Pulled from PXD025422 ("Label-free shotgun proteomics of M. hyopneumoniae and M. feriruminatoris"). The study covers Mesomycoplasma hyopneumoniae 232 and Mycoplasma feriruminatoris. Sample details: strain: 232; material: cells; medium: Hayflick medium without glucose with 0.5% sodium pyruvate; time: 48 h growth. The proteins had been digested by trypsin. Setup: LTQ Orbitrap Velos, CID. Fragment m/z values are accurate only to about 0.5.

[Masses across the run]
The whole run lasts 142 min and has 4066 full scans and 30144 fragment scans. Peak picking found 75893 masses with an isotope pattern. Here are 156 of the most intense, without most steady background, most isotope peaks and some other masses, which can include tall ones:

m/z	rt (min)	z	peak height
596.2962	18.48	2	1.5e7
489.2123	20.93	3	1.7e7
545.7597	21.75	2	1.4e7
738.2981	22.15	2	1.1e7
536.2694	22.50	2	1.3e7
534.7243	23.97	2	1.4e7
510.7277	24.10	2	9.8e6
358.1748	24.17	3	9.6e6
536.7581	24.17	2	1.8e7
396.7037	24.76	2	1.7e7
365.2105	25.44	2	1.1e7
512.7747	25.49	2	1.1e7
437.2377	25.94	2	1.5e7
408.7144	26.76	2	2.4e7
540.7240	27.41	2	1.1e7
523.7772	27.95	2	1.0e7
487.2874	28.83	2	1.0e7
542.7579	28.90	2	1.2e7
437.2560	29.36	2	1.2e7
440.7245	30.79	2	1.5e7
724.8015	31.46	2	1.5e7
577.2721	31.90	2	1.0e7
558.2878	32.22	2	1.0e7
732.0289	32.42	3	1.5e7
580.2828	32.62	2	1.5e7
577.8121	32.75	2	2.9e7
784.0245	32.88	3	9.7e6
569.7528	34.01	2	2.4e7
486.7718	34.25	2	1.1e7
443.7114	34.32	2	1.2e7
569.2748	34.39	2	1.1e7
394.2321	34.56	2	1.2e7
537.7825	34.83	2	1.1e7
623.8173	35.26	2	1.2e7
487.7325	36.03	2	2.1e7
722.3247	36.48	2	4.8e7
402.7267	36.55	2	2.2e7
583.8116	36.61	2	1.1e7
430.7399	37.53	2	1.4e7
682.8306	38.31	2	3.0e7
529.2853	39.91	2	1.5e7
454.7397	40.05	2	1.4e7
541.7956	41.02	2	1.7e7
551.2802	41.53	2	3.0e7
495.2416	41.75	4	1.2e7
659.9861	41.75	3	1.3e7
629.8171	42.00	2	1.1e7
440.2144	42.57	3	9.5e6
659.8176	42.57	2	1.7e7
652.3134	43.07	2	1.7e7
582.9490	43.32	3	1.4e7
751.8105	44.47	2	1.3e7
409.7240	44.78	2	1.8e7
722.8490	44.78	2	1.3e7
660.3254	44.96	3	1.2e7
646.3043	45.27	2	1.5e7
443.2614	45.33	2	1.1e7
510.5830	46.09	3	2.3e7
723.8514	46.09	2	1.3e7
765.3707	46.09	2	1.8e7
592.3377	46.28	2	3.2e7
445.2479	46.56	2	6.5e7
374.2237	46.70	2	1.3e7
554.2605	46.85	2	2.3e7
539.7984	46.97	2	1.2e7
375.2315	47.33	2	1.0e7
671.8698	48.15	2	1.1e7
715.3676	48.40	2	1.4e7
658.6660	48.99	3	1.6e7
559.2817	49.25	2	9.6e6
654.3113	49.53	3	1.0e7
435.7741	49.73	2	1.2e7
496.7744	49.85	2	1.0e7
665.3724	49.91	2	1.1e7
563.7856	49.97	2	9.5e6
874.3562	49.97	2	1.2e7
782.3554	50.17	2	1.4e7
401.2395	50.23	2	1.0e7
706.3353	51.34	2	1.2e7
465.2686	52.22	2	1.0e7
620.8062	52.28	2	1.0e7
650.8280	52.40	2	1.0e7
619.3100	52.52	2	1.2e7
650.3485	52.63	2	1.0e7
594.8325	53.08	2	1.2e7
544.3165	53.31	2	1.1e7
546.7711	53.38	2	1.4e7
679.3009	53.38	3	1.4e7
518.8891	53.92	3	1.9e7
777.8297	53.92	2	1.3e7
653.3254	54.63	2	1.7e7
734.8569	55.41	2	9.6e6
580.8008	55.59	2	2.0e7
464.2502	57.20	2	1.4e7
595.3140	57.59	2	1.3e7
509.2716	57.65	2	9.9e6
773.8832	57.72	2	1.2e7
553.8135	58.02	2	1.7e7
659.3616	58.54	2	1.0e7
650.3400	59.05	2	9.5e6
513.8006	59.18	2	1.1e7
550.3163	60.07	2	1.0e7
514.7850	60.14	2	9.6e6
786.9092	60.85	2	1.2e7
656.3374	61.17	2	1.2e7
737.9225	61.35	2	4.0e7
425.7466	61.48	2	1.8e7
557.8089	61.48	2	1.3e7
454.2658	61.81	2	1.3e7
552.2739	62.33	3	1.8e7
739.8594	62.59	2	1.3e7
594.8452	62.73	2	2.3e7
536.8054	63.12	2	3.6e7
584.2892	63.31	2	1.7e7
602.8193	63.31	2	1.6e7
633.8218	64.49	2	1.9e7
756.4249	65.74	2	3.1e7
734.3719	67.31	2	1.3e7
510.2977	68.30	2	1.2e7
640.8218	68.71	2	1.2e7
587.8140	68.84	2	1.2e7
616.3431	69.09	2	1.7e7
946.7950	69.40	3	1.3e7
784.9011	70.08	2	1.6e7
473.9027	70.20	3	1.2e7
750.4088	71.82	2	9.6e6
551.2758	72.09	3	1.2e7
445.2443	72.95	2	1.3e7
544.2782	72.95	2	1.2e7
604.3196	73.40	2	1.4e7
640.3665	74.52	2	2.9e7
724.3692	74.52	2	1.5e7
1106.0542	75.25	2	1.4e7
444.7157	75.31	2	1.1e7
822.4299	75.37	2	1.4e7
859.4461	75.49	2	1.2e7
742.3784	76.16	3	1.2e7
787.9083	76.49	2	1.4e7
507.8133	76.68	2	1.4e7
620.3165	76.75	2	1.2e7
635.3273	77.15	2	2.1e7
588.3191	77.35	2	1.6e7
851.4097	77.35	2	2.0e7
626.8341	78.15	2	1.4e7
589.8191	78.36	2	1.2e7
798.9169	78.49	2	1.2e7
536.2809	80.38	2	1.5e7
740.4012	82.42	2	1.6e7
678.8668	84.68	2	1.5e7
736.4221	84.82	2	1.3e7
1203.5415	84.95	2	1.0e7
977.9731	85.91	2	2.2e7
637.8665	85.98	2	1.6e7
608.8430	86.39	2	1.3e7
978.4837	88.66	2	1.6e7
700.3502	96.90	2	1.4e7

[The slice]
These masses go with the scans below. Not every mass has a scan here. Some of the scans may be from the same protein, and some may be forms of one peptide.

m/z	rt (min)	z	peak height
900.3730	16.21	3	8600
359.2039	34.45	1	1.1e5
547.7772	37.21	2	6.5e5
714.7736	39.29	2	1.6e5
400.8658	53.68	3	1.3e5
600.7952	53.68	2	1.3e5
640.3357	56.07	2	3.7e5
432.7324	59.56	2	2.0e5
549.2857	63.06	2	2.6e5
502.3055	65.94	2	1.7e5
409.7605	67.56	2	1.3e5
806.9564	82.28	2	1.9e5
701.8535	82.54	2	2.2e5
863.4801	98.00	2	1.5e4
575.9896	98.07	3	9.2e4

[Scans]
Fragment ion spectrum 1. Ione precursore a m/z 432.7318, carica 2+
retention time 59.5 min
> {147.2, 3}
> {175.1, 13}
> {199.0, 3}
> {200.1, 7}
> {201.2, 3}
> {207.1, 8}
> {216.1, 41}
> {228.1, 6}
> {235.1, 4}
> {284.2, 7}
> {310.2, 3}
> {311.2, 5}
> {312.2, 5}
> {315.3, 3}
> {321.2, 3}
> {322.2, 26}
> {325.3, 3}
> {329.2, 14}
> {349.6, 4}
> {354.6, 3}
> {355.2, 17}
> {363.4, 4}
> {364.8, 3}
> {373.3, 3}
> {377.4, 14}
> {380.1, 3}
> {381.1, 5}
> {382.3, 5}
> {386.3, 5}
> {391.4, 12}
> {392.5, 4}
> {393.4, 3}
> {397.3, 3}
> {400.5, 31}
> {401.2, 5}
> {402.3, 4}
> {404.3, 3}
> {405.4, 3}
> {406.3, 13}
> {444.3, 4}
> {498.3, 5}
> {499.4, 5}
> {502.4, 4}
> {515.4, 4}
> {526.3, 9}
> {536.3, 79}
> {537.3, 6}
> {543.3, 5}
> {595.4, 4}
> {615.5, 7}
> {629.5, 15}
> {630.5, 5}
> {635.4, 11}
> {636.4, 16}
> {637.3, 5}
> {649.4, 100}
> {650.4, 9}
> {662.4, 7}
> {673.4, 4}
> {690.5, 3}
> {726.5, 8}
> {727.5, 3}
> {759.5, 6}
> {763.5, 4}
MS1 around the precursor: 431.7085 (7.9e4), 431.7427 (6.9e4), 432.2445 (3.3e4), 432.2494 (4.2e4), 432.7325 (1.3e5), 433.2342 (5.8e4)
Interpretation: TNLDVFR, 99%
Identified fragments: [(175.1, "y1"), (199.0, "b2-NH3"), (216.1, "b2"), (311.2, "b3-H2O"), (322.2, "y2"), (329.2, "b3"), (444.3, "b4"), (526.3, "b5-NH3"), (536.3, "y4"), (537.3, "y4 isotope"), (543.3, "b5"), (649.4, "y5"), (650.4, "y5 isotope"), (690.5, "b6"), (763.5, "y6")]

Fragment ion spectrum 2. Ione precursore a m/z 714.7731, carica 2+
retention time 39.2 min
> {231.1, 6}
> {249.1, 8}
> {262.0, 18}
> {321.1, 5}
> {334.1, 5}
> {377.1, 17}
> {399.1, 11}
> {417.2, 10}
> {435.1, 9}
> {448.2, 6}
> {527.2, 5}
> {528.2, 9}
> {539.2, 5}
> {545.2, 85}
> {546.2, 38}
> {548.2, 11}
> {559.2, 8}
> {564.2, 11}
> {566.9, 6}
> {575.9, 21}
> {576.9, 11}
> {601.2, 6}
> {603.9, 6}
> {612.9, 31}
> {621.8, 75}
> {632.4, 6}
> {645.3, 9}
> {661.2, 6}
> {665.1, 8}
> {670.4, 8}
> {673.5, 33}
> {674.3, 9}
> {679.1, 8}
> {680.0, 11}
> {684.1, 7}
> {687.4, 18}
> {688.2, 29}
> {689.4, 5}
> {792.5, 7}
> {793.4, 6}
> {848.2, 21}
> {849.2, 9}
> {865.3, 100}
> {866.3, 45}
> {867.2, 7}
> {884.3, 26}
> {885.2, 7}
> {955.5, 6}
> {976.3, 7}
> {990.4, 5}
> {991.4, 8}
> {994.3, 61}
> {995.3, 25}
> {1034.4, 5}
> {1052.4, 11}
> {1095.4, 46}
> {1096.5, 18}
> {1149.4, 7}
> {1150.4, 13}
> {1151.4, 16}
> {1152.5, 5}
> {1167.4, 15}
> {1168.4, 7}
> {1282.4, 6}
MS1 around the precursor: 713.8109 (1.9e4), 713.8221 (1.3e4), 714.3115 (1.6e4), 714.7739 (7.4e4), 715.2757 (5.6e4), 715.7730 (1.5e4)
Interpretation: unidentified

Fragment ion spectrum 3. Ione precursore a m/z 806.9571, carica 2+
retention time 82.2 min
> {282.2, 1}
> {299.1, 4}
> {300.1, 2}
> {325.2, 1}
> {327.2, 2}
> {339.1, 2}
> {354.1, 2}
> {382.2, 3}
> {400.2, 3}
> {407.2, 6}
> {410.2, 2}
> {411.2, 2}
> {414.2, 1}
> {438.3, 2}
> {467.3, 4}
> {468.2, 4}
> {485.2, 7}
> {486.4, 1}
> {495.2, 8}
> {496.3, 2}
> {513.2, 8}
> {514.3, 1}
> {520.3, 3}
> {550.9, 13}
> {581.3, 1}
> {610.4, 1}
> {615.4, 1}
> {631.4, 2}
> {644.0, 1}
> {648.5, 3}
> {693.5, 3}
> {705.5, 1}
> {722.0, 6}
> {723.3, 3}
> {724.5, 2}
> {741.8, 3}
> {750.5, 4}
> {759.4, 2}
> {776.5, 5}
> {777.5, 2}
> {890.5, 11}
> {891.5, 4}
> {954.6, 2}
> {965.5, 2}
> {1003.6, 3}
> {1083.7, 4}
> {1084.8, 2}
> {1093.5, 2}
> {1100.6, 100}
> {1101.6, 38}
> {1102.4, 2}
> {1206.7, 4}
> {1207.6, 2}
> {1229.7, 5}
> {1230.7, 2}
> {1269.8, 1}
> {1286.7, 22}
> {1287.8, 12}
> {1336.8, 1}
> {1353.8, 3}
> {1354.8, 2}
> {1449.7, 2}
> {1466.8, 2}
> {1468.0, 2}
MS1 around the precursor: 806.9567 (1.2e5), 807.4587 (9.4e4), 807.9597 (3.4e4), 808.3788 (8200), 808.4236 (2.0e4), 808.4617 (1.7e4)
Interpretation: IGGVGEPLNQQLFLK, 99%
Identified fragments: [(299.1, "a4"), (407.2, "y3"), (485.2, "a6"), (495.2, "b6-H2O"), (496.3, "b6-H2O isotope"), (513.2, "b6"), (514.3, "b6 isotope"), (520.3, "y4"), (550.9, "y9++"), (648.5, "y5"), (693.5, "y12++"), (722.0, "y13++"), (723.3, "b8"), (724.5, "b8 isotope"), (750.5, "y14++"), (776.5, "y6"), (777.5, "y6 isotope"), (890.5, "y7"), (891.5, "y7 isotope"), (965.5, "b10"), (1003.6, "y8"), (1083.7, "y9-NH3"), (1084.8, "y9-NH3 isotope"), (1093.5, "b11"), (1100.6, "y9"), (1101.6, "y9 isotope"), (1206.7, "b12"), (1207.6, "b12 isotope"), (1229.7, "y10"), (1230.7, "y10 isotope"), (1286.7, "y11"), (1287.8, "y11 isotope"), (1353.8, "b13"), (1354.8, "b13 isotope"), (1449.7, "b14-NH3"), (1466.8, "b14"), (1468.0, "b14 isotope")]

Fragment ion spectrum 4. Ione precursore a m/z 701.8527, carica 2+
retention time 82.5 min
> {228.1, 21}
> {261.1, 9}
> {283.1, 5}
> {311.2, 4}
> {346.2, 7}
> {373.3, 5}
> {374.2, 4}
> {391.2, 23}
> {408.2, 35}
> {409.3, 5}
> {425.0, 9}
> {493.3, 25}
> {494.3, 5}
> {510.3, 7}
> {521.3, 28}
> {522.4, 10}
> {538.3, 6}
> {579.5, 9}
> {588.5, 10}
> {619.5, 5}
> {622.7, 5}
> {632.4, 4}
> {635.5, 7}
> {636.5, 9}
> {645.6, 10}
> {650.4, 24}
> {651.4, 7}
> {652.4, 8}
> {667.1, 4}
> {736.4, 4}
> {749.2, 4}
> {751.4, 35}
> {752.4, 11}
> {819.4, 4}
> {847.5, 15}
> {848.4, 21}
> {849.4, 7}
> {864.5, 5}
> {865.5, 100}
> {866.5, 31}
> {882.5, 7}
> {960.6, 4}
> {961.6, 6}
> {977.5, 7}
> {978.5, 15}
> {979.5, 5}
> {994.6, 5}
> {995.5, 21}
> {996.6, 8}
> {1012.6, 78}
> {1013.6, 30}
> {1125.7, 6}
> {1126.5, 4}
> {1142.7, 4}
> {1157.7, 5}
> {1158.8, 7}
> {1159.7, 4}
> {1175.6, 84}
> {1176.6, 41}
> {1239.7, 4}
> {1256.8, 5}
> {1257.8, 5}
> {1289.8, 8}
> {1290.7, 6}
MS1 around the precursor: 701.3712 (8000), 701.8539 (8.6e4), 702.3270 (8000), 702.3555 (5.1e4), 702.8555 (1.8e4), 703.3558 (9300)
Interpretation: INYFNTEIFNK, 99%
Identified fragments: [(228.1, "b2"), (261.1, "y2"), (373.3, "b3-H2O"), (391.2, "b3"), (408.2, "y3"), (409.3, "y3 isotope"), (510.3, "a4"), (521.3, "y4"), (522.4, "y4 isotope"), (538.3, "b4"), (579.5, "y9-H2O++"), (588.5, "y9++"), (632.4, "y5-H2O"), (636.5, "y10-H2O++"), (645.6, "y10++"), (650.4, "y5"), (651.4, "y5 isotope"), (652.4, "b5"), (736.4, "b6-NH3"), (751.4, "y6"), (752.4, "y6 isotope"), (847.5, "y7-H2O"), (848.4, "y7-NH3"), (849.4, "y7-NH3 isotope"), (864.5, "b7-H2O"), (865.5, "y7"), (866.5, "y7 isotope"), (882.5, "b7"), (977.5, "b8-H2O"), (978.5, "b8-NH3"), (979.5, "b8-NH3 isotope"), (994.6, "y8-H2O"), (995.5, "b8"), (996.6, "b8 isotope"), (1012.6, "y8"), (1013.6, "y8 isotope"), (1142.7, "b9"), (1157.7, "y9-H2O"), (1175.6, "y9"), (1176.6, "y9 isotope"), (1239.7, "b10-NH3"), (1289.8, "y10"), (1290.7, "y10 isotope")]

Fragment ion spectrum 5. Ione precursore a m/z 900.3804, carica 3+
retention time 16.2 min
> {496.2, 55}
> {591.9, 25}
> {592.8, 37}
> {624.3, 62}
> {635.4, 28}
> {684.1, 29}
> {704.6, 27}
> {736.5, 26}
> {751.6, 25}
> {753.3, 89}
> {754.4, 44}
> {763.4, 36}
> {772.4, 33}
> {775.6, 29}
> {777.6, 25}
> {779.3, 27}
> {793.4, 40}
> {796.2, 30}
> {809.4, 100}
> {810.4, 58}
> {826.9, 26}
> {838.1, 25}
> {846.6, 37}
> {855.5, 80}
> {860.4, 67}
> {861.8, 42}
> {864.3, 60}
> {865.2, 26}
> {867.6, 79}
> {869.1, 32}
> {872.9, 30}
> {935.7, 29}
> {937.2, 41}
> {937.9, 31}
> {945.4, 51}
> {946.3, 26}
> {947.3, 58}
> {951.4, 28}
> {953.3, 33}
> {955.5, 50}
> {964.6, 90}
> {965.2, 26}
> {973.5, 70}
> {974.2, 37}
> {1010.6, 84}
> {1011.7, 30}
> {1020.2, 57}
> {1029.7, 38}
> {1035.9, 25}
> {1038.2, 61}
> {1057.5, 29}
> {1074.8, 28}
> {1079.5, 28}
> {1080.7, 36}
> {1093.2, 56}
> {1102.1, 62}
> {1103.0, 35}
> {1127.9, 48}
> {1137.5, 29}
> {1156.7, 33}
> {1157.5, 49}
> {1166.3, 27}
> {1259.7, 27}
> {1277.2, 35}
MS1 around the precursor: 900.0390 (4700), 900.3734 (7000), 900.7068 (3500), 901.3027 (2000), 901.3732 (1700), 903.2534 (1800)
Interpretation: unassigned

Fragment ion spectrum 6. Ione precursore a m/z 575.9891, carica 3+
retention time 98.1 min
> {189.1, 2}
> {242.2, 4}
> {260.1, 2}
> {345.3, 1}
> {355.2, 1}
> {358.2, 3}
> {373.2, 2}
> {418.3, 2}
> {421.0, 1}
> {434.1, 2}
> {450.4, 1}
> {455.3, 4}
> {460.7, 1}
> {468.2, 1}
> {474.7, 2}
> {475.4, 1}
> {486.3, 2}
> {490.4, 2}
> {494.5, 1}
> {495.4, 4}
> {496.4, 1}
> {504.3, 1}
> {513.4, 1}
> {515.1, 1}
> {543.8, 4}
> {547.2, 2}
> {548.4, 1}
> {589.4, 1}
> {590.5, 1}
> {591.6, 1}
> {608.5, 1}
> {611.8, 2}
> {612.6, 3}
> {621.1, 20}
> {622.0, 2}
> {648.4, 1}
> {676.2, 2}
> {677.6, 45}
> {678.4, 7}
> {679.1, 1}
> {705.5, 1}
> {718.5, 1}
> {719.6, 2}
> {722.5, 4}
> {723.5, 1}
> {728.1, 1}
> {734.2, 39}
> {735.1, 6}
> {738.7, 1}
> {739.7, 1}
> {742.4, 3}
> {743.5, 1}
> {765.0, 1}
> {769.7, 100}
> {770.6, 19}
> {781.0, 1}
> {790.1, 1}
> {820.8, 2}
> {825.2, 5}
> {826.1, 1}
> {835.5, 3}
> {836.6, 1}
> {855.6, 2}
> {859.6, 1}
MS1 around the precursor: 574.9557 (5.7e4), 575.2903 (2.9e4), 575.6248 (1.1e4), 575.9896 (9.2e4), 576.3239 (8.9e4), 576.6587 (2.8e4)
Interpretation: STALIEYLINLHPNK, 99%
Identified fragments: [(242.2, "b3-H2O"), (260.1, "b3"), (358.2, "y3"), (373.2, "b4"), (486.3, "b5"), (495.4, "y4"), (496.4, "y4 isotope"), (621.1, "y10++"), (677.6, "y11++"), (722.5, "y6"), (723.5, "y6 isotope"), (734.2, "y12++"), (769.7, "y13++"), (835.5, "y7"), (836.6, "y7 isotope")]

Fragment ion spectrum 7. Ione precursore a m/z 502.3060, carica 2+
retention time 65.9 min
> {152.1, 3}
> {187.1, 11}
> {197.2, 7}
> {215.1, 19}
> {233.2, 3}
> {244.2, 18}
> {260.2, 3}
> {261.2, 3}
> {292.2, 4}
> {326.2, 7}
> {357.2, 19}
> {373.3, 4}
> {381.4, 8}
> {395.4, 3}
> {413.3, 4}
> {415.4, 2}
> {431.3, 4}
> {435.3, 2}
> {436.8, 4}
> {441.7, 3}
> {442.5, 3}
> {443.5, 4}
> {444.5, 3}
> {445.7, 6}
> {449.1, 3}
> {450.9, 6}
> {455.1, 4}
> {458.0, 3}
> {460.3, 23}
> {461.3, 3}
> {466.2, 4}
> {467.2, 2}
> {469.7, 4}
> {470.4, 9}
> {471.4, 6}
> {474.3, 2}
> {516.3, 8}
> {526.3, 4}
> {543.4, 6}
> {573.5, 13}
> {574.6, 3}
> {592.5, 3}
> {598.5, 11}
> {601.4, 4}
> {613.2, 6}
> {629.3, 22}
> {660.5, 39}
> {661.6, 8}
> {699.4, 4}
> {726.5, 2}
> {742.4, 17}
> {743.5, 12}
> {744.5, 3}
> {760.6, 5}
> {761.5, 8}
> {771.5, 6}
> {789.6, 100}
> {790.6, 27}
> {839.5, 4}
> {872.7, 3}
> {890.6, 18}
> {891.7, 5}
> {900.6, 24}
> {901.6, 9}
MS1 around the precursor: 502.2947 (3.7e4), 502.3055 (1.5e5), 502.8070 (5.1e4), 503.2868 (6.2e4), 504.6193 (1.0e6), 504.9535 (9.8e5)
Interpretation: LTESISLLK, 95%
Identified fragments: [(187.1, "a2"), (197.2, "b2-H2O"), (215.1, "b2"), (260.2, "y2"), (326.2, "b3-H2O"), (373.3, "y3"), (413.3, "b4-H2O"), (431.3, "b4"), (460.3, "y4"), (461.3, "y4 isotope"), (526.3, "b5-H2O"), (573.5, "y5"), (574.6, "y5 isotope"), (660.5, "y6"), (661.6, "y6 isotope"), (726.5, "b7-H2O"), (771.5, "y7-H2O"), (789.6, "y7"), (790.6, "y7 isotope"), (839.5, "b8-H2O"), (872.7, "y8-H2O"), (890.6, "y8"), (891.7, "y8 isotope")]

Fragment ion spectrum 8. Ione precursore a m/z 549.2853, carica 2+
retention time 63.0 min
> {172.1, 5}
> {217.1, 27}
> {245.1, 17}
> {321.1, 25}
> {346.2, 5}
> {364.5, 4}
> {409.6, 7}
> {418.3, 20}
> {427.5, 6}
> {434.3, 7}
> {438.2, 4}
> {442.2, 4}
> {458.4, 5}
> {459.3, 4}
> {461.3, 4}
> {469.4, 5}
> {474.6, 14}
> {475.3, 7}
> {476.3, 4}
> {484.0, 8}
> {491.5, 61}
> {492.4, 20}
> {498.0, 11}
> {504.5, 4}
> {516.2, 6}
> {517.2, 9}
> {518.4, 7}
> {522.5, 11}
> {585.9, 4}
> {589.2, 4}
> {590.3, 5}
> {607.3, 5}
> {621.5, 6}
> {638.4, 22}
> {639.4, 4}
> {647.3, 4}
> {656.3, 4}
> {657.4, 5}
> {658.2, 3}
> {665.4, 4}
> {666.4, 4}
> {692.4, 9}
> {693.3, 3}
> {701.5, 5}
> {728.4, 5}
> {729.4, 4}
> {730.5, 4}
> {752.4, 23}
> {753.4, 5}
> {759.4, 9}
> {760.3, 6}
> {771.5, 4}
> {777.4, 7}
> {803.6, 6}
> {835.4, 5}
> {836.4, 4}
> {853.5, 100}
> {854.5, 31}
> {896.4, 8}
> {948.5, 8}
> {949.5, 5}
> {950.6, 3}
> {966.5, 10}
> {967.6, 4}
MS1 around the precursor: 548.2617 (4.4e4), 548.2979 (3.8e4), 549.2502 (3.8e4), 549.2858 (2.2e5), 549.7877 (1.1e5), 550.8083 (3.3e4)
Interpretation: MLTNFGISSK, 99%
Identified fragments: [(217.1, "a2 or y2-NH3"), (245.1, "b2"), (321.1, "y3"), (346.2, "b3"), (418.3, "y8-H2O++"), (434.3, "y4"), (442.2, "b4-H2O"), (484.0, "y9++"), (491.5, "y5"), (492.4, "y5 isotope"), (589.2, "b5-H2O"), (590.3, "b5-NH3"), (607.3, "b5"), (638.4, "y6"), (639.4, "y6 isotope"), (647.3, "b6-NH3"), (752.4, "y7"), (753.4, "y7 isotope"), (759.4, "b7-H2O"), (777.4, "b7"), (835.4, "y8-H2O"), (853.5, "y8"), (854.5, "y8 isotope"), (948.5, "y9-H2O"), (966.5, "y9"), (967.6, "y9 isotope")]

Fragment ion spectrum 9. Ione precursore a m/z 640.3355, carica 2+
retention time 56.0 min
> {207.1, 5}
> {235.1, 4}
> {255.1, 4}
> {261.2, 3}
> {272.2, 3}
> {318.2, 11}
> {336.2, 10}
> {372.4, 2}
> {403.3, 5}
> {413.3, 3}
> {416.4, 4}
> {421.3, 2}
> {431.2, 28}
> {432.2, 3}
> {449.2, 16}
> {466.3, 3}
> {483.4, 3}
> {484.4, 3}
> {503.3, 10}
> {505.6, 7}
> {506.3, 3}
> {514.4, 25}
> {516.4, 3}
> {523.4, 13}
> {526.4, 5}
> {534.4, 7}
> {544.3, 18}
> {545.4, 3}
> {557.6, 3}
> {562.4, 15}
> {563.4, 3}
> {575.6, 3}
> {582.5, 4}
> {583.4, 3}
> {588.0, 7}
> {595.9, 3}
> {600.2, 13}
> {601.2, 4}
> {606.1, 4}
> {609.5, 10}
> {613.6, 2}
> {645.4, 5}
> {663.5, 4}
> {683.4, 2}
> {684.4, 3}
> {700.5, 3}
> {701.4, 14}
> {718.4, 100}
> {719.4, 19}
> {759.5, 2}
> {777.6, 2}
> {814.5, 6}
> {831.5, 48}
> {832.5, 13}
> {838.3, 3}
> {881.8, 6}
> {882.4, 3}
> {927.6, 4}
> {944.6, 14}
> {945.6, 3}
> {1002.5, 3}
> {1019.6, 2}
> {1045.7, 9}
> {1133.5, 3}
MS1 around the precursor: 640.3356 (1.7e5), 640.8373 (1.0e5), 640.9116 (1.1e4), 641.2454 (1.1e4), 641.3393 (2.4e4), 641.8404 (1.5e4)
Interpretation: SFTLITNNQNK, 99%
Identified fragments: [(207.1, "a2"), (235.1, "b2"), (261.2, "y2"), (318.2, "b3-H2O"), (336.2, "b3"), (416.4, "y7++"), (421.3, "a4"), (431.2, "b4-H2O"), (432.2, "b4-H2O isotope"), (449.2, "b4"), (503.3, "y4"), (514.4, "y9-H2O++"), (523.4, "y9++"), (534.4, "a5"), (544.3, "b5-H2O"), (545.4, "b5-H2O isotope"), (562.4, "b5"), (563.4, "b5 isotope"), (645.4, "b6-H2O"), (663.5, "b6"), (700.5, "y6-H2O"), (701.4, "y6-NH3"), (718.4, "y6"), (719.4, "y6 isotope"), (759.5, "b7-H2O"), (777.6, "b7"), (814.5, "y7-NH3"), (831.5, "y7"), (832.5, "y7 isotope"), (927.6, "y8-NH3"), (944.6, "y8"), (945.6, "y8 isotope"), (1002.5, "b9-NH3"), (1019.6, "b9"), (1045.7, "y9"), (1133.5, "b10")]

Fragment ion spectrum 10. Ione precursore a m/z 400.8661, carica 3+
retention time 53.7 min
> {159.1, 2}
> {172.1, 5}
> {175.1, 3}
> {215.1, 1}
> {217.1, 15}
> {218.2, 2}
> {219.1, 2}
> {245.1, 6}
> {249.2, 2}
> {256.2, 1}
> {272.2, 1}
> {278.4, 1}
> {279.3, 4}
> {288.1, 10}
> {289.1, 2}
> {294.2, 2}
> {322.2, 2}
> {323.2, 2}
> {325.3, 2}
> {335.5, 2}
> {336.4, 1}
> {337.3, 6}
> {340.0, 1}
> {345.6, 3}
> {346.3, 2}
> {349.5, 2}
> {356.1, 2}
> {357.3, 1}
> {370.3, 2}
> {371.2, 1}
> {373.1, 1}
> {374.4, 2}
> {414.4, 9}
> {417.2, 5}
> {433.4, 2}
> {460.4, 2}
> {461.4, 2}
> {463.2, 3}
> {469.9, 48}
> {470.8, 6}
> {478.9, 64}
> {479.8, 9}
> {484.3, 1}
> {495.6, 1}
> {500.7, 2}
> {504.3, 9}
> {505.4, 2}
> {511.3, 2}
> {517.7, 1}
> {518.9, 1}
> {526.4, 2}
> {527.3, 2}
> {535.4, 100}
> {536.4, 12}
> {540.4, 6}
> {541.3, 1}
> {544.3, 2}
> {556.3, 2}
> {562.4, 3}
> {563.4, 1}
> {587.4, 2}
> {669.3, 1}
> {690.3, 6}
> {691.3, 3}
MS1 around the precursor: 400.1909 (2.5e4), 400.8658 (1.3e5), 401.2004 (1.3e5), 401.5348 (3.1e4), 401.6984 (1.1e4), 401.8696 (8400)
Interpretation: MIEHWSEIR, 99%
Identified fragments: [(175.1, "y1"), (217.1, "a2"), (245.1, "b2"), (288.1, "y2"), (345.6, "y5++"), (414.4, "y6++"), (417.2, "y3"), (469.9, "y7-H2O++"), (478.9, "y7++"), (504.3, "y4"), (505.4, "y4 isotope"), (511.3, "b4"), (535.4, "y8++"), (690.3, "y5"), (691.3, "y5 isotope")]

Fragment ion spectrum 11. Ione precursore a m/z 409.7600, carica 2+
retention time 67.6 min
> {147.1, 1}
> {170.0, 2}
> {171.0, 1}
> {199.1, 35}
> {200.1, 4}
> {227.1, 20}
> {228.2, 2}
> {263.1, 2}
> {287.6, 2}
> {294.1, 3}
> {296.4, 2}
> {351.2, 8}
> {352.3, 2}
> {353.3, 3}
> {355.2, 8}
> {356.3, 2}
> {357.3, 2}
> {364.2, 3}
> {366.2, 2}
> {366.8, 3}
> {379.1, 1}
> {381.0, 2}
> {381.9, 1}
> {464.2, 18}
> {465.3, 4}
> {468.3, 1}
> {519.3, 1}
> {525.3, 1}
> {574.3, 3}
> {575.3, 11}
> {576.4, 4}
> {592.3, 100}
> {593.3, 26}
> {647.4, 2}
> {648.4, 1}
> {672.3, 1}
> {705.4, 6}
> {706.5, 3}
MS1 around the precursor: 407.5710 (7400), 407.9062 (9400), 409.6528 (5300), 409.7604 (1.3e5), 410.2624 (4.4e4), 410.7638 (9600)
Interpretation: LIQIGFK, 99%
Identified fragments: [(199.1, "a2"), (227.1, "b2"), (294.1, "y2"), (351.2, "y3"), (352.3, "y3 isotope"), (353.3, "y6++"), (355.2, "b3"), (356.3, "b3 isotope"), (464.2, "y4"), (465.3, "y4 isotope"), (468.3, "b4"), (525.3, "b5"), (574.3, "y5-H2O"), (575.3, "y5-NH3"), (576.4, "y5-NH3 isotope"), (592.3, "y5"), (593.3, "y5 isotope"), (705.4, "y6"), (706.5, "y6 isotope")]

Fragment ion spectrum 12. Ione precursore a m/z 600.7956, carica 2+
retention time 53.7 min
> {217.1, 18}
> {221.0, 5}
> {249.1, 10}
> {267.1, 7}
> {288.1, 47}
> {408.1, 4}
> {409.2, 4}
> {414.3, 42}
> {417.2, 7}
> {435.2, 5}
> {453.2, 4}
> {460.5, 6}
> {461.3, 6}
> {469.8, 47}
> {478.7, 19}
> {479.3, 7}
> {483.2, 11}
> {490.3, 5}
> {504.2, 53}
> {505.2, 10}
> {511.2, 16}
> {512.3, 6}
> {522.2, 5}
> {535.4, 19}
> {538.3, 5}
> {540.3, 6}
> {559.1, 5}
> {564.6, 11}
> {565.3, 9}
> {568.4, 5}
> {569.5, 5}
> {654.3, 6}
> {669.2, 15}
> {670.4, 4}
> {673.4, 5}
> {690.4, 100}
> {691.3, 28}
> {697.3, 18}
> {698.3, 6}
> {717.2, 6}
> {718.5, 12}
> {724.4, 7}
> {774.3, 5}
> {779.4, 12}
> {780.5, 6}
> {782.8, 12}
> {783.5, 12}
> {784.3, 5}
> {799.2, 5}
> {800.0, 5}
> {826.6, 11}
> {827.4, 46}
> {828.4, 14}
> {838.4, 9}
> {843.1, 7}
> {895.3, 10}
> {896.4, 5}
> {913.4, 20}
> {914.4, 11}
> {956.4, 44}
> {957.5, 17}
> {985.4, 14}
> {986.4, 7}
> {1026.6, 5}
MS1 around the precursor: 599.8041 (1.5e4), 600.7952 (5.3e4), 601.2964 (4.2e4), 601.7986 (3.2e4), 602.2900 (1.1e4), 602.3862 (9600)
The same neutral mass as scan 10, in a different charge state and at about the same time. Recurring here: scan 10's b4, y2, y3, y4, y5, y6++, y7++ and y8++.
Interpretation: MIEHWSEIR, 99%
Identified fragments: [(217.1, "a2"), (288.1, "y2"), (414.3, "y6++"), (417.2, "y3"), (469.8, "y7-H2O++"), (478.7, "y7++"), (483.2, "a4"), (504.2, "y4"), (505.2, "y4 isotope"), (511.2, "b4"), (512.3, "b4 isotope"), (535.4, "y8++"), (673.4, "y5-NH3"), (690.4, "y5"), (691.3, "y5 isotope"), (697.3, "b5"), (698.3, "b5 isotope"), (784.3, "b6"), (827.4, "y6"), (828.4, "y6 isotope"), (895.3, "b7-H2O"), (896.4, "b7-H2O isotope"), (913.4, "b7"), (914.4, "b7 isotope"), (956.4, "y7"), (957.5, "y7 isotope"), (1026.6, "b8")]

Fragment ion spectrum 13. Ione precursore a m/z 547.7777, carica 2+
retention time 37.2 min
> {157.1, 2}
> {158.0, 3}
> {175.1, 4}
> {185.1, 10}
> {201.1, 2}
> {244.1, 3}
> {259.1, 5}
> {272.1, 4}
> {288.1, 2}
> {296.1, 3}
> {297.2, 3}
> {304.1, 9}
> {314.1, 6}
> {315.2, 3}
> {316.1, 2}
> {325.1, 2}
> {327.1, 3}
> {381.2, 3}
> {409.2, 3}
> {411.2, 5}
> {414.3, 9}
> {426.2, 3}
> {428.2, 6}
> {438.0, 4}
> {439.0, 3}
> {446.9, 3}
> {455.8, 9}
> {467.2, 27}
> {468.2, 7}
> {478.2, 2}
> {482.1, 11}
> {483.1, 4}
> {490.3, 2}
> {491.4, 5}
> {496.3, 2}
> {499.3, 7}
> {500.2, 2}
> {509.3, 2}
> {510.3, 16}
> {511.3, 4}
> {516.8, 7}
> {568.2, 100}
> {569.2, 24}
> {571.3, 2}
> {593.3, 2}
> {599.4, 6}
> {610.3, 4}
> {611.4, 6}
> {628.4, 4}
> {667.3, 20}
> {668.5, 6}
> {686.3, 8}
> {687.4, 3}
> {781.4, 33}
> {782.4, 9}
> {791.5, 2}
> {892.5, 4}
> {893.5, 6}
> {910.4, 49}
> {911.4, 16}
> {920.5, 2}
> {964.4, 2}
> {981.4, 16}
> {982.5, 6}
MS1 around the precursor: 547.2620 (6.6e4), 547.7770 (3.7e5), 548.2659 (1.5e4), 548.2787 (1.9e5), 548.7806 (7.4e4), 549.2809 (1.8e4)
Interpretation: IAENVTYER, 99%
Identified fragments: [(158.0, "y1-NH3"), (175.1, "y1"), (185.1, "b2"), (296.1, "b3-H2O"), (304.1, "y2"), (314.1, "b3"), (411.2, "b4-NH3"), (428.2, "b4"), (455.8, "y7++"), (467.2, "y3"), (468.2, "y3 isotope"), (482.1, "y8-H2O++"), (499.3, "a5"), (509.3, "b5-H2O"), (510.3, "b5-NH3"), (511.3, "b5-NH3 isotope"), (568.2, "y4"), (569.2, "y4 isotope"), (610.3, "b6-H2O"), (611.4, "b6-NH3"), (628.4, "b6"), (667.3, "y5"), (668.5, "y5 isotope"), (781.4, "y6"), (782.4, "y6 isotope"), (791.5, "b7"), (893.5, "y7-NH3"), (910.4, "y7"), (911.4, "y7 isotope"), (920.5, "b8"), (964.4, "y8-NH3"), (981.4, "y8"), (982.5, "y8 isotope")]

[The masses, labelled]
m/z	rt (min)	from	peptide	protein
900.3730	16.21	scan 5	unknown	-
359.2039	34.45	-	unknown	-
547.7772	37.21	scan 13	IAENVTYER	mhp400
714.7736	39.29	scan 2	unknown	-
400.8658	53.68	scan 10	MIEHWSEIR	mhp542
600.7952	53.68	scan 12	MIEHWSEIR	mhp542
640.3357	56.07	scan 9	SFTLITNNQNK	mhp400
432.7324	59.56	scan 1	TNLDVFR	mhp400
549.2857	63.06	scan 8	MLTNFGISSK	mhp400
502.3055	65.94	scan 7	LTESISLLK	mhp542
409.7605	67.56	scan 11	LIQIGFK	rpe
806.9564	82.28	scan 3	IGGVGEPLNQQLFLK	rpe
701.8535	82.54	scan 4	INYFNTEIFNK	mhp400
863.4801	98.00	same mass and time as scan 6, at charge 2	STALIEYLINLHPNK	mhp400
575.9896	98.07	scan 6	STALIEYLINLHPNK	mhp400

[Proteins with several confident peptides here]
- Scans 1, 4, 6, 8, 9 and 13: 6 peptides of DNA methylase N-4/N-6 domain-containing protein (mhp400, Q600Q5, Mesomycoplasma hyopneumoniae). These scans cover residues 269-283, 313-332, 359-376 and 390-399 of its 420 residues.
- Scans 3 and 11: 2 peptides of Ribulose-phosphate 3-epimerase (rpe, Q5ZZY0, Mesomycoplasma hyopneumoniae). These scans cover residues 79-85 and 142-156 of its 218 residues.
- Scans 7, 10 and 12: 2 peptides of ECF transporter S component (mhp542, Q600B4, Mesomycoplasma hyopneumoniae). These scans cover residues 164-181 of its 231 residues.